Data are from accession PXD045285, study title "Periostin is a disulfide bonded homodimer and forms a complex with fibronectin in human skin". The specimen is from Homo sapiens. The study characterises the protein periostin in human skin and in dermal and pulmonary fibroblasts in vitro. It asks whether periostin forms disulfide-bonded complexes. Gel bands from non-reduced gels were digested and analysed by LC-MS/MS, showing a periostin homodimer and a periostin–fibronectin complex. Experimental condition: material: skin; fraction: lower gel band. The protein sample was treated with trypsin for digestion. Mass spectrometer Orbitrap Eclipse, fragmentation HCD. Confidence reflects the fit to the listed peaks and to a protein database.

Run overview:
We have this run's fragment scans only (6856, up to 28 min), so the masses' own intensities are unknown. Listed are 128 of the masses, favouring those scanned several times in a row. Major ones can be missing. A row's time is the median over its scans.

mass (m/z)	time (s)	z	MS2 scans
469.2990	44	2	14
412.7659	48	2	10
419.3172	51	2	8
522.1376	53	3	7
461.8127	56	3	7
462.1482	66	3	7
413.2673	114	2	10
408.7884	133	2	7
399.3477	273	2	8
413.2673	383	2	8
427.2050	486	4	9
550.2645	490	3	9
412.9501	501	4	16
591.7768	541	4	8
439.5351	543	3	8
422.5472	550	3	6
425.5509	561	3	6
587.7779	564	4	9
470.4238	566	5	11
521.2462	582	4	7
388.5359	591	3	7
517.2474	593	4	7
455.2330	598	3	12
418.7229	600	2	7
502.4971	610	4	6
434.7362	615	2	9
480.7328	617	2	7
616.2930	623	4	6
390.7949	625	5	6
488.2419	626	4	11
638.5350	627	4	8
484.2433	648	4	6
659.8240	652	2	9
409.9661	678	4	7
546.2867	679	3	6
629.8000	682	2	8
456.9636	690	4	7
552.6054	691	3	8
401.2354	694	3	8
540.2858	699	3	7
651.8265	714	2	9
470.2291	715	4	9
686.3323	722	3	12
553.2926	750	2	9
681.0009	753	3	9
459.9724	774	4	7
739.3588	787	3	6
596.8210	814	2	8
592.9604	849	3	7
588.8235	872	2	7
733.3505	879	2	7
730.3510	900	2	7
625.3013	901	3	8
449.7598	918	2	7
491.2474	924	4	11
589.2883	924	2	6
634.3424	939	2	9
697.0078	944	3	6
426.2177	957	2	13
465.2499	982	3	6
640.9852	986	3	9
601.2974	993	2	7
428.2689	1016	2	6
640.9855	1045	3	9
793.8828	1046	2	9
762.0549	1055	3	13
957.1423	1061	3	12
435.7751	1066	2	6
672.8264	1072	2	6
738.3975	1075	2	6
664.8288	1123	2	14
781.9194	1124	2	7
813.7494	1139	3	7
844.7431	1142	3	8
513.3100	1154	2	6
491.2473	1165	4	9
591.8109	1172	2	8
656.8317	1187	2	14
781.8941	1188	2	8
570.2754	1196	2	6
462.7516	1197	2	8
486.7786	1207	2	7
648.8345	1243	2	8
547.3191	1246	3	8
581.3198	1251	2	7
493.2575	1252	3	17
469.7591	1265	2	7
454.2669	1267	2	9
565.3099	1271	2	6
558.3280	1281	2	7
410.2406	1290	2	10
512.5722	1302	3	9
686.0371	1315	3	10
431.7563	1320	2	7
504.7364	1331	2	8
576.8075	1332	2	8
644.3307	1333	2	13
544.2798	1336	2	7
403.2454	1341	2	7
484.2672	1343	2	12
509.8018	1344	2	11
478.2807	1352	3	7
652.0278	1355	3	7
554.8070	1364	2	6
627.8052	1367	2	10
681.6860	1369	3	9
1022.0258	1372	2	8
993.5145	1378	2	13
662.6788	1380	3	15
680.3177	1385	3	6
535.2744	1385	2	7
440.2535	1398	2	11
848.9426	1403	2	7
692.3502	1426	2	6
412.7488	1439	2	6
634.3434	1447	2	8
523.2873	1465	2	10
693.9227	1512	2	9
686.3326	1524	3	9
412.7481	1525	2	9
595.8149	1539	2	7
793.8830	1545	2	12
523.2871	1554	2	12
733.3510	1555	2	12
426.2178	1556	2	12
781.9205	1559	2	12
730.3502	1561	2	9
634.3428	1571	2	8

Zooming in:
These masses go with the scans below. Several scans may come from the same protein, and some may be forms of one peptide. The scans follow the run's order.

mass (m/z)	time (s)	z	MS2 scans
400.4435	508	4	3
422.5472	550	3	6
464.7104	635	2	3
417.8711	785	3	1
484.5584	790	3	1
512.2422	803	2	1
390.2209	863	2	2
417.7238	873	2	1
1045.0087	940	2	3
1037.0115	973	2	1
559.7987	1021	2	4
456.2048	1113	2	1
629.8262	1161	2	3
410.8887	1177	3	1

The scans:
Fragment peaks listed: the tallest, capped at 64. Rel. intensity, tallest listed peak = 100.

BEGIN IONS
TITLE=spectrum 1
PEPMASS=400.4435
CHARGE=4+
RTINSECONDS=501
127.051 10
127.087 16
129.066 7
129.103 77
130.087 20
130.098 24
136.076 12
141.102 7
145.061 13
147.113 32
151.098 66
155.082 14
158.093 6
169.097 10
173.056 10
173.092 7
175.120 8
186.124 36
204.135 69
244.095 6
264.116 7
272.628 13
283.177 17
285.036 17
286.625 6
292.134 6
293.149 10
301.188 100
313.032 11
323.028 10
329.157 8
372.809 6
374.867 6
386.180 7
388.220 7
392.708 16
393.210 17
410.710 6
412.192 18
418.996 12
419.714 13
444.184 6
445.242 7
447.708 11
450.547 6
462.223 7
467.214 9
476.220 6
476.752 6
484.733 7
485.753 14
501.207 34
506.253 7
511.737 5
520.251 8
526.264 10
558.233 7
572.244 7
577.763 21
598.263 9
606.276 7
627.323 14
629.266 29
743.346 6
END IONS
Possible identities:
- GDRGDAGPK[Carbamidomethyl]GADGSPGK: 0.70
Source protein: Collagen alpha-1(I) chain (COL1A1, P02452), if the peptide is right
Fragment annotation:
127.09 → internal-GP-CO
129.07 → internal-AG
129.10 → y1-H2O
130.09 → y1-NH3
145.06 → a2
147.11 → y1
151.10 → y3++
155.08 → internal-GP
173.06 → b2
186.12 → y2-H2O
204.14 → y2
244.10 → internal-GDA
283.18 → y3-H2O
286.63 → b6++
301.19 → y3
329.16 → b3
386.18 → b4
388.22 → y4
444.18 → internal-DRGD
445.24 → y5
447.71 → b9-NH3++
476.22 → b10-NH3++
476.75 → y10-H2O++
484.73 → b10++
485.75 → y10++
501.21 → b5
511.74 → b11-NH3++
520.25 → b11++
526.26 → internal-PK[Carbamidomethyl]GAD
572.24 → b6
577.76 → b12++
606.28 → b13++
629.27 → b7

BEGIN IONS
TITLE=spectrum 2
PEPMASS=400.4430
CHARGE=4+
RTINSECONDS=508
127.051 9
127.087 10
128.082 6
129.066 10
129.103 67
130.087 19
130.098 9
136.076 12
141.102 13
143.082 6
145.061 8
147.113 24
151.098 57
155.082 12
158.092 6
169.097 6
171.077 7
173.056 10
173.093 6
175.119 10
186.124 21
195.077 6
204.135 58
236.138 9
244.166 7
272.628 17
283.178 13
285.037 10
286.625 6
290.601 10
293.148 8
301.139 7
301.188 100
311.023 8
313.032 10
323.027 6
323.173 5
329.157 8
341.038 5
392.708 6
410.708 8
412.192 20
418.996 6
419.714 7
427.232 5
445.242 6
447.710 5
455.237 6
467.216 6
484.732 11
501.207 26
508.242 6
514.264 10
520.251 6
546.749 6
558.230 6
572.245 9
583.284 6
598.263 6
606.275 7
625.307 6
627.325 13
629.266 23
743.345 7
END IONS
Possible identities:
- GDRGDAGPK[Carbamidomethyl]GADGSPGK: 0.70
Source protein: Collagen alpha-1(I) chain (COL1A1, P02452), if the peptide is right
Fragment annotation:
127.09 → internal-GP-CO
129.07 → internal-AG
129.10 → y1-H2O
130.09 → y1-NH3
145.06 → a2
147.11 → y1
151.10 → y3++
155.08 → internal-GP
173.06 → b2
186.12 → y2-H2O
204.14 → y2
283.18 → y3-H2O
286.63 → b6++
301.19 → y3
329.16 → b3
427.23 → y5-H2O
445.24 → y5
447.71 → b9-NH3++
484.73 → b10++
501.21 → b5
514.26 → y11++
520.25 → b11++
572.25 → b6
583.28 → internal-PK[Carbamidomethyl]GADG
606.28 → b13++
629.27 → b7

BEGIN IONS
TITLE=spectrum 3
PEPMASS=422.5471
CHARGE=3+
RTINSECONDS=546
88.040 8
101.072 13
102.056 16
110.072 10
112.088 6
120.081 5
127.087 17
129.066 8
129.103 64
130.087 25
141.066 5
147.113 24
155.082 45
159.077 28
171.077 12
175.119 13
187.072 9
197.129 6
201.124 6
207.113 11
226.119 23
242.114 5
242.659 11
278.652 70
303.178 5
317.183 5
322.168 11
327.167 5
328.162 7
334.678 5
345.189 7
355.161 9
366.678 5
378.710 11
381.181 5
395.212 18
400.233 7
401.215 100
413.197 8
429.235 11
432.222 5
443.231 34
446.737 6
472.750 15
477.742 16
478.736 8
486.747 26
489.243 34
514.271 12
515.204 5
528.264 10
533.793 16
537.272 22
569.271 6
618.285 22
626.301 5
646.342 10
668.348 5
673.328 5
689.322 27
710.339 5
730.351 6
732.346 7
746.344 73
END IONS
Possible identities:
- RRQDSLESM[Oxidation]K: 0.99
Source protein: Desmoplakin (DSP, P15924)
Fragment annotation:
88.04 → imm D
101.07 → imm Q
102.06 → imm E
112.09 → imm R-NH3
129.10 → y1-H2O
130.09 → y1-NH3
147.11 → y1
278.65 → b4++
317.18 → y3-CH4SO
322.17 → b5++
378.71 → b6++
381.18 → y3
401.22 → p-CH4SO+++
443.23 → b7++
477.74 → b8-H2O++
486.75 → b8++
626.30 → b5-NH3
646.34 → y6-CH4SO
710.34 → y6

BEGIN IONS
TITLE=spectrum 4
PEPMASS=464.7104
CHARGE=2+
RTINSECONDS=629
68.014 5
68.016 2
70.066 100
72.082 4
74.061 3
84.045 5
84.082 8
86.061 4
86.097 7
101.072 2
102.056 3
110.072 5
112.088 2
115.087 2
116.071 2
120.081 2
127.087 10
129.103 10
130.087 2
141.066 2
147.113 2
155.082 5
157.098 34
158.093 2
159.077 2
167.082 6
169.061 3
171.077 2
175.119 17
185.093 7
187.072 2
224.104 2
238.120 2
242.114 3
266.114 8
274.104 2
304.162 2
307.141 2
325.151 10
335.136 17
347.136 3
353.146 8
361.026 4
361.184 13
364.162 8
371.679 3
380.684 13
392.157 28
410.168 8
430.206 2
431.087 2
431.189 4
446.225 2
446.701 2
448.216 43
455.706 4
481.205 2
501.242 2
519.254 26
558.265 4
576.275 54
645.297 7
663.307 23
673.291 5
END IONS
Possible identities:
- [Gln->pyro-Glu]-QGPSGASGER: 0.99
Source protein: Collagen alpha-1(I) chain (COL1A1, P02452)
Fragment annotation:
70.07 → imm P
84.05 → a1
101.07 → imm Q
102.06 → imm E
112.09 → imm R-NH3
127.09 → internal-GP-CO
141.07 → a2
155.08 → internal-GP
157.10 → internal-PS-CO
158.09 → y1-NH3
159.08 → internal-AS
167.08 → internal-PS-H2O
169.06 → b2
175.12 → y1
185.09 → internal-PS
187.07 → internal-GE
224.10 → internal-GPS-H2O
238.12 → a3
242.11 → internal-GPS
266.11 → b3
274.10 → internal-SGE
304.16 → y2
325.15 → a4
335.14 → b4-H2O
353.15 → b4
361.18 → y3
371.68 → y8-H2O++
380.68 → y8++
392.16 → b5-H2O
410.17 → b5
430.21 → y4-H2O
431.19 → y4-NH3
448.22 → y4
455.71 → p-H2O++
481.21 → b6
501.24 → y5-H2O
519.25 → y5
558.27 → y6-H2O
576.28 → y6
645.30 → y7-H2O
663.31 → y7

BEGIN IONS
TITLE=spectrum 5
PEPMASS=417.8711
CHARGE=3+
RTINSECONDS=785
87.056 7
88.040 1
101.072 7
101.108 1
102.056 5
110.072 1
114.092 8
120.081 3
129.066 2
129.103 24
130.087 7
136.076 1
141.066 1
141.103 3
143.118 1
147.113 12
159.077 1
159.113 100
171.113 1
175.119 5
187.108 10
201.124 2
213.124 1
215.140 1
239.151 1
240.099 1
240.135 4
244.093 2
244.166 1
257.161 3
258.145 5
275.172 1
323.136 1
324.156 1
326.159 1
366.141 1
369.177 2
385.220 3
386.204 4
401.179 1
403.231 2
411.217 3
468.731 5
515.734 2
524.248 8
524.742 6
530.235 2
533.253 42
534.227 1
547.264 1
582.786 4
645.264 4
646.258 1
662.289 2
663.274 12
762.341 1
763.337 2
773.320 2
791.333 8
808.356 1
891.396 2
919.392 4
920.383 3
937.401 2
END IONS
Possible identities:
- SVEDRFDQQK: 0.99
Source protein: Desmoplakin (DSP, P15924)
Fragment annotation:
88.04 → imm D
101.07 → imm Q
101.11 → imm K
102.06 → imm E
120.08 → imm F
129.10 → y1-H2O
130.09 → y1-NH3
147.11 → y1
159.11 → a2
187.11 → b2
244.09 → internal-DQ
257.16 → y2-H2O
258.15 → y2-NH3
275.17 → y2
385.22 → y3-H2O
386.20 → y3-NH3
401.18 → internal-EDR
403.23 → y3
411.22 → y6++
468.73 → y7++
524.25 → y8-H2O++
524.74 → y8-NH3++
533.25 → y8++
547.26 → internal-RFDQ
582.79 → y9++

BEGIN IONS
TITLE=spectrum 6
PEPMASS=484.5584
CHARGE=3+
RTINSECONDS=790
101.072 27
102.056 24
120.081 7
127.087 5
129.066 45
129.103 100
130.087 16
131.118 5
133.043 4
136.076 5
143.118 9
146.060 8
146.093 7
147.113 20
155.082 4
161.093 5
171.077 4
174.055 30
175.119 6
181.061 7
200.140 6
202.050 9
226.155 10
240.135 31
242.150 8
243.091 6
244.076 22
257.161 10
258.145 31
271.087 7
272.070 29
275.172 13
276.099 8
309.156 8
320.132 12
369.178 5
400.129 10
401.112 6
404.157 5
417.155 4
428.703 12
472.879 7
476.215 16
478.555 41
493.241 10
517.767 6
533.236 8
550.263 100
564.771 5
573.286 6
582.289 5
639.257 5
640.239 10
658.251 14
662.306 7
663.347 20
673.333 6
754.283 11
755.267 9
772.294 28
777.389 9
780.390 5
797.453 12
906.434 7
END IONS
Possible identities:
- QC[Carbamidomethyl]EKENLGW[Dioxidation]QK: 0.90
Source protein: Desmoplakin (DSP, P15924)
Fragment annotation:
101.07 → a1
102.06 → imm E
129.10 → y1-H2O
130.09 → y1-NH3
133.04 → imm C(cam)
147.11 → y1
257.16 → y2-H2O
258.15 → y2-NH3
271.09 → b2-H2O
272.07 → b2-NH3
275.17 → y2
276.10 → internal-GW[Dioxidation]
400.13 → b3-H2O
401.11 → b3-NH3
404.16 → internal-GW[Dioxidation]Q
476.22 → y3-NH3
478.56 → p-H2O+++
493.24 → y3
517.77 → y8++
533.24 → y4-NH3
550.26 → y4
573.29 → y9-H2O++
582.29 → y9++
658.25 → b5-NH3
662.31 → y10++
663.35 → y5
772.29 → b6-NH3
777.39 → y6
906.43 → y7

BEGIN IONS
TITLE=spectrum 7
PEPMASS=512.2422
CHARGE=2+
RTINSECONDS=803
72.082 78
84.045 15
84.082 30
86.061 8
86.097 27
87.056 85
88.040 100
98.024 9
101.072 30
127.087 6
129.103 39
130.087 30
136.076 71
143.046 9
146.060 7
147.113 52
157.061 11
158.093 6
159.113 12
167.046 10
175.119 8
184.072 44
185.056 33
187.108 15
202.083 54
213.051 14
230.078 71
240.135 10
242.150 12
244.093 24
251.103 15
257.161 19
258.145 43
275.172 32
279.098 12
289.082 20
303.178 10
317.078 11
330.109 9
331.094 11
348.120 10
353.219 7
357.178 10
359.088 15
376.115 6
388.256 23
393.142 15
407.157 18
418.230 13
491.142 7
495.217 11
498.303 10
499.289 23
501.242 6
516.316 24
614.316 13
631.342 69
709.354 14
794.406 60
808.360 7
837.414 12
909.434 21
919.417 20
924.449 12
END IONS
Possible identities:
- NDYDQLQK: 0.99
Source protein: Desmoplakin (DSP, P15924)
Fragment annotation:
84.05 → imm Q-NH3
84.08 → imm K-NH3
86.10 → imm L/I
87.06 → a1
88.04 → imm D
101.07 → imm Q
129.10 → y1-H2O
130.09 → y1-NH3
136.08 → imm Y
147.11 → y1
202.08 → a2
213.05 → b2-NH3
230.08 → b2
242.15 → internal-QL
244.09 → internal-DQ
251.10 → internal-DY-CO
257.16 → y2-H2O
258.15 → y2-NH3
275.17 → y2
279.10 → internal-DY
357.18 → internal-DQL
376.12 → b3-NH3
388.26 → y3
393.14 → b3
407.16 → internal-YDQ
491.14 → b4-NH3
498.30 → y4-H2O
499.29 → y4-NH3
516.32 → y4
614.32 → y5-NH3
631.34 → y5
794.41 → y6
909.43 → y7

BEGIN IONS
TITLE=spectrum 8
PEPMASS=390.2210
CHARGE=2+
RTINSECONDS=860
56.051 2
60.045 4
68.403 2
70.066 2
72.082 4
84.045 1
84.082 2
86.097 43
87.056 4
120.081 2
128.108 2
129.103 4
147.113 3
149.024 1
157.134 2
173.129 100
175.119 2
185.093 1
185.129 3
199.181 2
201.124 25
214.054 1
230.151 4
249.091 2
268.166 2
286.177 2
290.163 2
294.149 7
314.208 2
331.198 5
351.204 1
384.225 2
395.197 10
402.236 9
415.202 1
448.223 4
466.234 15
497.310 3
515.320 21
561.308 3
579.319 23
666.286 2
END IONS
Possible identities:
- SLLATM[Oxidation]K: 0.99
Source protein: Desmoplakin (DSP, P15924)
Fragment annotation:
60.05 → a1
84.08 → imm K-NH3
86.10 → imm L/I
129.10 → y1-H2O
147.11 → y1
157.13 → internal-LA-CO
173.13 → a2
185.13 → internal-LA
201.12 → b2
230.15 → y2-CH4SO
249.09 → internal-TM[Oxidation]
268.17 → internal-LAT-H2O
286.18 → internal-LAT
290.16 → y5++
294.15 → y2
314.21 → b3
331.20 → y3-CH4SO
395.20 → y3
402.24 → y4-CH4SO
448.22 → y4-H2O
466.23 → y4
515.32 → y5-CH4SO
561.31 → y5-H2O
579.32 → y5

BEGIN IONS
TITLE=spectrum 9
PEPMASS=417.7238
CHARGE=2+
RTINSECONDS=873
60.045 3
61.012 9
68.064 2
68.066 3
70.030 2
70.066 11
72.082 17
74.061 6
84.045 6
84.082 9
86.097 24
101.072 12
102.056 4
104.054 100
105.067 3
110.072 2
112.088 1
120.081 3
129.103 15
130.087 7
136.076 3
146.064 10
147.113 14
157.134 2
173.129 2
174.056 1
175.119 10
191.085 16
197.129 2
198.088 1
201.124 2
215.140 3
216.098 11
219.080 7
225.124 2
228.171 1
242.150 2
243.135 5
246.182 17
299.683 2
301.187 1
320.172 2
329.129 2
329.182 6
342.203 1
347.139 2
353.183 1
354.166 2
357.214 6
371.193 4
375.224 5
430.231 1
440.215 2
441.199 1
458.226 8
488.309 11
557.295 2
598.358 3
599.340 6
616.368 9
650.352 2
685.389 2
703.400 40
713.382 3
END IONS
Possible identities:
- MSQLEVK: 0.99
Source protein: Desmoplakin (DSP, P15924)
Fragment annotation:
60.05 → imm S
72.08 → imm V
84.05 → imm E-H2O
84.08 → imm K-NH3
86.10 → imm L/I
101.07 → imm Q
102.06 → imm E
104.05 → imm M
129.10 → y1-H2O
130.09 → y1-NH3
147.11 → y1
191.09 → a2
198.09 → internal-SQ-H2O
215.14 → internal-LE-CO
216.10 → internal-SQ
219.08 → b2
225.12 → internal-LE-H2O
228.17 → y2-H2O
242.15 → internal-QL
243.14 → internal-LE
246.18 → y2
299.68 → y5-H2O++
329.13 → b3-H2O
329.18 → internal-SQL
342.20 → internal-LEV
347.14 → b3
353.18 → internal-QLE-H2O
357.21 → y3-H2O
371.19 → internal-QLE
375.22 → y3
458.23 → internal-SQLE
488.31 → y4
598.36 → y5-H2O
599.34 → y5-NH3
616.37 → y5
685.39 → y6-H2O
703.40 → y6

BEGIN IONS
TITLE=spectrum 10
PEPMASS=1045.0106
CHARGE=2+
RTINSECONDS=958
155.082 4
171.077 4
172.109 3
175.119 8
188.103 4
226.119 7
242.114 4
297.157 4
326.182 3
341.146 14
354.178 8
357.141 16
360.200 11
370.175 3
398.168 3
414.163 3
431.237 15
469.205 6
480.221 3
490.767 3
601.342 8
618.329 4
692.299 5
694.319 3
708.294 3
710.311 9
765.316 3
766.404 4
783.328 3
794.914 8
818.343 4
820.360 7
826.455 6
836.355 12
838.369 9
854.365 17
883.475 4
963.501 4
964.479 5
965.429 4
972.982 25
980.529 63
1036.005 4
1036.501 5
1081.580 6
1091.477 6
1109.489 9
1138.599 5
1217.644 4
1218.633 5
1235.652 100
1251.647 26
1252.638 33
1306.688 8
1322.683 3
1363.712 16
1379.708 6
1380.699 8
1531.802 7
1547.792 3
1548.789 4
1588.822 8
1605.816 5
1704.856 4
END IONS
Possible identities: no peptide assigned

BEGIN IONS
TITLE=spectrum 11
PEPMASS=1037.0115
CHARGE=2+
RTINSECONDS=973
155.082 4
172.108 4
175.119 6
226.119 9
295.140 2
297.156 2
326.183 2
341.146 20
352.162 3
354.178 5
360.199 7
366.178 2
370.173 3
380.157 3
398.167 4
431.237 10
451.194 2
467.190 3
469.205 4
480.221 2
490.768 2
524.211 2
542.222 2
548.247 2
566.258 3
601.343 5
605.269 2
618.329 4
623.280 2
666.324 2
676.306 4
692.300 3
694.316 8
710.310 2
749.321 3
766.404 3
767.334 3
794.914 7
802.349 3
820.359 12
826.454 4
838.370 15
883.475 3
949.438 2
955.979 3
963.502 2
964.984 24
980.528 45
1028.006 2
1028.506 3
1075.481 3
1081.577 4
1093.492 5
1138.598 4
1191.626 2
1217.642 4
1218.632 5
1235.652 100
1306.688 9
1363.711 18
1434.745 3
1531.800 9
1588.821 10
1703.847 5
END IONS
Possible identities:
- GSPGADGPAGAPGTPGPQGIAGQR: 0.99
Source protein: Collagen alpha-1(I) chain (COL1A1, P02452)
Fragment annotation:
155.08 → internal-PG
175.12 → y1
226.12 → internal-PQ
297.16 → internal-PAGA
341.15 → internal-PGAD
352.16 → b5-H2O
360.20 → y3
370.17 → b5
398.17 → internal-PGADG
431.24 → y4
467.19 → b6-H2O
524.21 → b7-H2O
542.22 → b7
601.34 → y6
618.33 → y13++
692.30 → b9-H2O
710.31 → b9
749.32 → b10-H2O
766.40 → y17++
767.33 → b10
794.91 → y18++
820.36 → b11-H2O
826.45 → y8
838.37 → b11
883.48 → y9
955.98 → y22-H2O++
963.50 → y10-NH3
964.98 → y22++
980.53 → y10
1028.01 → p-H2O++
1028.51 → p-NH3++
1075.48 → b14-H2O
1081.58 → y11
1093.49 → b14
1138.60 → y12
1217.64 → y13-H2O
1218.63 → y13-NH3
1235.65 → y13
1306.69 → y14
1363.71 → y15
1434.75 → y16
1531.80 → y17
1588.82 → y18
1703.85 → y19

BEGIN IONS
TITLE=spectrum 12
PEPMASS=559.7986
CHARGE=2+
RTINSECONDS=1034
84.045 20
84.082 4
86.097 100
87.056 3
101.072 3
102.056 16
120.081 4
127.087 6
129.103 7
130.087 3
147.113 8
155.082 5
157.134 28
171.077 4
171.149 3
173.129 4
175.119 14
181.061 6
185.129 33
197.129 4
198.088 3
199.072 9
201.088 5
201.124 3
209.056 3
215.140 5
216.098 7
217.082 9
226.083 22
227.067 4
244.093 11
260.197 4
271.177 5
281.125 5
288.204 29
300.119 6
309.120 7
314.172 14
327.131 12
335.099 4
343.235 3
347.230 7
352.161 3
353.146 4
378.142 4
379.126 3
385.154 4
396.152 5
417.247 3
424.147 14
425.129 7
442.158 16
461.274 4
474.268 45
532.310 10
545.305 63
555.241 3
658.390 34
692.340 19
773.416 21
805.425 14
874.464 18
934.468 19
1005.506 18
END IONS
Possible identities:
- IAELC[Carbamidomethyl]ANSIK: 0.99
Source protein: Desmoplakin (DSP, P15924)
Fragment annotation:
84.05 → imm E-H2O
84.08 → imm K-NH3
86.10 → imm L/I
87.06 → imm N
102.06 → imm E
129.10 → y1-H2O
130.09 → y1-NH3
147.11 → y1
157.13 → a2
185.13 → b2
260.20 → y2
314.17 → b3
347.23 → y3
461.27 → y4
532.31 → y5
692.34 → y6
805.43 → y7
934.47 → y8
1005.51 → y9

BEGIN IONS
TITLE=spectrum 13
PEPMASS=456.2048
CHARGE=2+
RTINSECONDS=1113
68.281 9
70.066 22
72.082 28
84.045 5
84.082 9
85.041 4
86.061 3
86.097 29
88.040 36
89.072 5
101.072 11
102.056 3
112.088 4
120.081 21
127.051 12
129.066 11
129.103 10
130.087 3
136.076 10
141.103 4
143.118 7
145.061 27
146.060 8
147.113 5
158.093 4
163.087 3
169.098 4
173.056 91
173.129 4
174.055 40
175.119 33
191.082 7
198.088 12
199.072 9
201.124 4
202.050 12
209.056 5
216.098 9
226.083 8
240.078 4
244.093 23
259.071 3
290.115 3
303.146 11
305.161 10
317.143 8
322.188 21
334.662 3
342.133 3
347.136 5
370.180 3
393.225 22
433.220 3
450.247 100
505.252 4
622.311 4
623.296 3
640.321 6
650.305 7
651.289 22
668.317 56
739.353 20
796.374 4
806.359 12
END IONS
Possible identities:
- DGAW[Dioxidation]GAFR: 0.90
Source protein: Fatty acid synthase (FASN, P49327)
Fragment annotation:
88.04 → a1
101.07 → internal-GA-CO
112.09 → imm R-NH3
120.08 → imm F
129.07 → internal-GA
145.06 → a2
158.09 → y1-NH3
173.06 → b2
175.12 → y1
216.10 → a3
226.08 → b3-H2O
244.09 → b3
290.12 → internal-AW[Dioxidation]
305.16 → y2-NH3
322.19 → y2
334.66 → y5++
347.14 → internal-GAW[Dioxidation]
370.18 → y6++
393.23 → y3
433.22 → y4-NH3
450.25 → y4
651.29 → y5-NH3
668.32 → y5
739.35 → y6
796.37 → y7

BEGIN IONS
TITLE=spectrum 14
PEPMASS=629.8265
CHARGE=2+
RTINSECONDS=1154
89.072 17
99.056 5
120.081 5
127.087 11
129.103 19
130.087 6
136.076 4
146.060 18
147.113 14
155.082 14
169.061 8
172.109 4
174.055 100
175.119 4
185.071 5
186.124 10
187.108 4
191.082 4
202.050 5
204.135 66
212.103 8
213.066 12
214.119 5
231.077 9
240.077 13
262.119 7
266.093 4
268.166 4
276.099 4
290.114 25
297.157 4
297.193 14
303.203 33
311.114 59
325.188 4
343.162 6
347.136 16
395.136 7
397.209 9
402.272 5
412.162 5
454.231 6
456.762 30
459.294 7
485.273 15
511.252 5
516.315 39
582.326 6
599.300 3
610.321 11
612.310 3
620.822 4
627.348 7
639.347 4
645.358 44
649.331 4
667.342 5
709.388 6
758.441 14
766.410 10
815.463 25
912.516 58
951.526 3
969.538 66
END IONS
Possible identities:
- AW[Dioxidation]GPGLEGGVVGK: 0.90
Source protein: Filamin-A (FLNA, P21333)
Fragment annotation:
127.09 → internal-GP-CO
129.10 → y1-H2O
130.09 → y1-NH3
147.11 → y1
155.08 → internal-GP
186.12 → y2-H2O
187.11 → y2-NH3
204.14 → y2
212.10 → internal-GPG
214.12 → internal-GGV
262.12 → a2
268.17 → internal-PGL
276.10 → internal-W[Dioxidation]G
290.11 → b2
303.20 → y3
325.19 → internal-GPGL
343.16 → internal-EGGV
347.14 → b3
397.21 → internal-PGLE
402.27 → y4
454.23 → internal-PGLEG
456.76 → y10++
459.29 → y5
485.27 → y11++
511.25 → internal-PGLEGG
516.32 → y6
620.82 → p-H2O++
627.35 → y7-H2O
645.36 → y7
758.44 → y8
815.46 → y9
912.52 → y10
951.53 → y11-H2O
969.54 → y11

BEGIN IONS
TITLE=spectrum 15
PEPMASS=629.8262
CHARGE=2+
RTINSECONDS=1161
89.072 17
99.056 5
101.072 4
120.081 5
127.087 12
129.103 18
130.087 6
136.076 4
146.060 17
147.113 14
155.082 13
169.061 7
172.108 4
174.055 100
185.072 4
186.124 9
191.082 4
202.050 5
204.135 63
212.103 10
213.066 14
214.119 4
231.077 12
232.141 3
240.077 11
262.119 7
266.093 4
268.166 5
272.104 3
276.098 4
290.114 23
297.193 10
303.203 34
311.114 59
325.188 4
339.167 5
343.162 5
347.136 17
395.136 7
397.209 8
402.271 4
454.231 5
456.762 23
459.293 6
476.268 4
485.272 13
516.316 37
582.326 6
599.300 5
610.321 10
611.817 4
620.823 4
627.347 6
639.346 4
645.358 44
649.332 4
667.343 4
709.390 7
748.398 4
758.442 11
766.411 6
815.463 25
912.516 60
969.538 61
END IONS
Same precursor as scan 14 and at about the same time. Recurring here: that scan's y6, y7, y8, y9, y10, y10++, y11 and y11++.
Possible identities:
- AW[Dioxidation]GPGLEGGVVGK: 0.90
Source protein: Filamin-A (FLNA, P21333)
Fragment annotation:
127.09 → internal-GP-CO
129.10 → y1-H2O
130.09 → y1-NH3
147.11 → y1
155.08 → internal-GP
186.12 → y2-H2O
204.14 → y2
212.10 → internal-GPG
214.12 → internal-GGV
262.12 → a2
268.17 → internal-PGL
272.10 → b2-H2O
276.10 → internal-W[Dioxidation]G
290.11 → b2
303.20 → y3
325.19 → internal-GPGL
343.16 → internal-EGGV
347.14 → b3
397.21 → internal-PGLE
402.27 → y4
454.23 → internal-PGLEG
456.76 → y10++
459.29 → y5
476.27 → y11-H2O++
485.27 → y11++
516.32 → y6
620.82 → p-H2O++
627.35 → y7-H2O
645.36 → y7
758.44 → y8
815.46 → y9
912.52 → y10
969.54 → y11

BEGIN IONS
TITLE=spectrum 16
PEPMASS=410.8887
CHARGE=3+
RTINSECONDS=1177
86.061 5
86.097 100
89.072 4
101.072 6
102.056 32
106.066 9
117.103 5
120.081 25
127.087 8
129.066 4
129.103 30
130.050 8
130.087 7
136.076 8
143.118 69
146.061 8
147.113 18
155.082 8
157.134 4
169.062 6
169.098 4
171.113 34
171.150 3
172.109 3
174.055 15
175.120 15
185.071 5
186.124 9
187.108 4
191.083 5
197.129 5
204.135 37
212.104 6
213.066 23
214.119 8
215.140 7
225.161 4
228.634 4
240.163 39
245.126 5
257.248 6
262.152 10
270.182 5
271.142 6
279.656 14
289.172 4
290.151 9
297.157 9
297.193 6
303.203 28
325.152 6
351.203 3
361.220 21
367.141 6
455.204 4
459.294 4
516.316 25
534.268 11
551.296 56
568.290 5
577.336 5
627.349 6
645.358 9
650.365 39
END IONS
Relative to scan 15, the neutral mass is about 27.99 Da lighter. The peaks in common include scan 15's y1, y2, y3, y5, y6 and y7.
Possible identities:
- AW[Trp->Kynurenin]GPGLEGGVVGK: 0.80
Source protein: Filamin-A (FLNA, P21333), if the peptide is right
Fragment annotation:
86.10 → imm L/I
102.06 → imm E
129.10 → y1-H2O
130.09 → y1-NH3
147.11 → y1
186.12 → y2-H2O
187.11 → y2-NH3
204.14 → y2
212.10 → internal-GPG
214.12 → internal-GGV
303.20 → y3
455.20 → b5-H2O
459.29 → y5
516.32 → y6
568.29 → b6-H2O
627.35 → y7-H2O
645.36 → y7

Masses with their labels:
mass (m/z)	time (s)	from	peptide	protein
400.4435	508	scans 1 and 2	GDRGDAGPK[Carbamidomethyl]GADGSPGK (uncertain)	COL1A1, if the peptide is right
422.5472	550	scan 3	RRQDSLESM[Oxidation]K	DSP
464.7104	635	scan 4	[Gln->pyro-Glu]-QGPSGASGER	COL1A1
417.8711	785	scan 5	SVEDRFDQQK	DSP
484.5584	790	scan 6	QC[Carbamidomethyl]EKENLGW[Dioxidation]QK	DSP
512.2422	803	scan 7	NDYDQLQK	DSP
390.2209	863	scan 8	SLLATM[Oxidation]K	DSP
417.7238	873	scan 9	MSQLEVK	DSP
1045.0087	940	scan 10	unknown	-
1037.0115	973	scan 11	GSPGADGPAGAPGTPGPQGIAGQR	COL1A1
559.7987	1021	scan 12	IAELC[Carbamidomethyl]ANSIK	DSP
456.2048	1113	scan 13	DGAW[Dioxidation]GAFR	FASN
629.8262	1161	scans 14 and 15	AW[Dioxidation]GPGLEGGVVGK	FLNA
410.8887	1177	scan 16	AW[Trp->Kynurenin]GPGLEGGVVGK (uncertain)	FLNA, if the peptide is right

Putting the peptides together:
- Scans 3, 5, 6, 7, 8, 9 and 12: 7 peptides of Desmoplakin (DSP, P15924). These scans cover residues 316-322, 823-829, 907-916, 950-959, 1127-1144 and 1147-1157 of its 2871 residues.
- Scans 4 and 11: 2 peptides of Collagen alpha-1(I) chain (COL1A1, P02452). These scans cover residues 935-958 and 985-994 of its 1464 residues. Scans 1 and 2 may belong here too.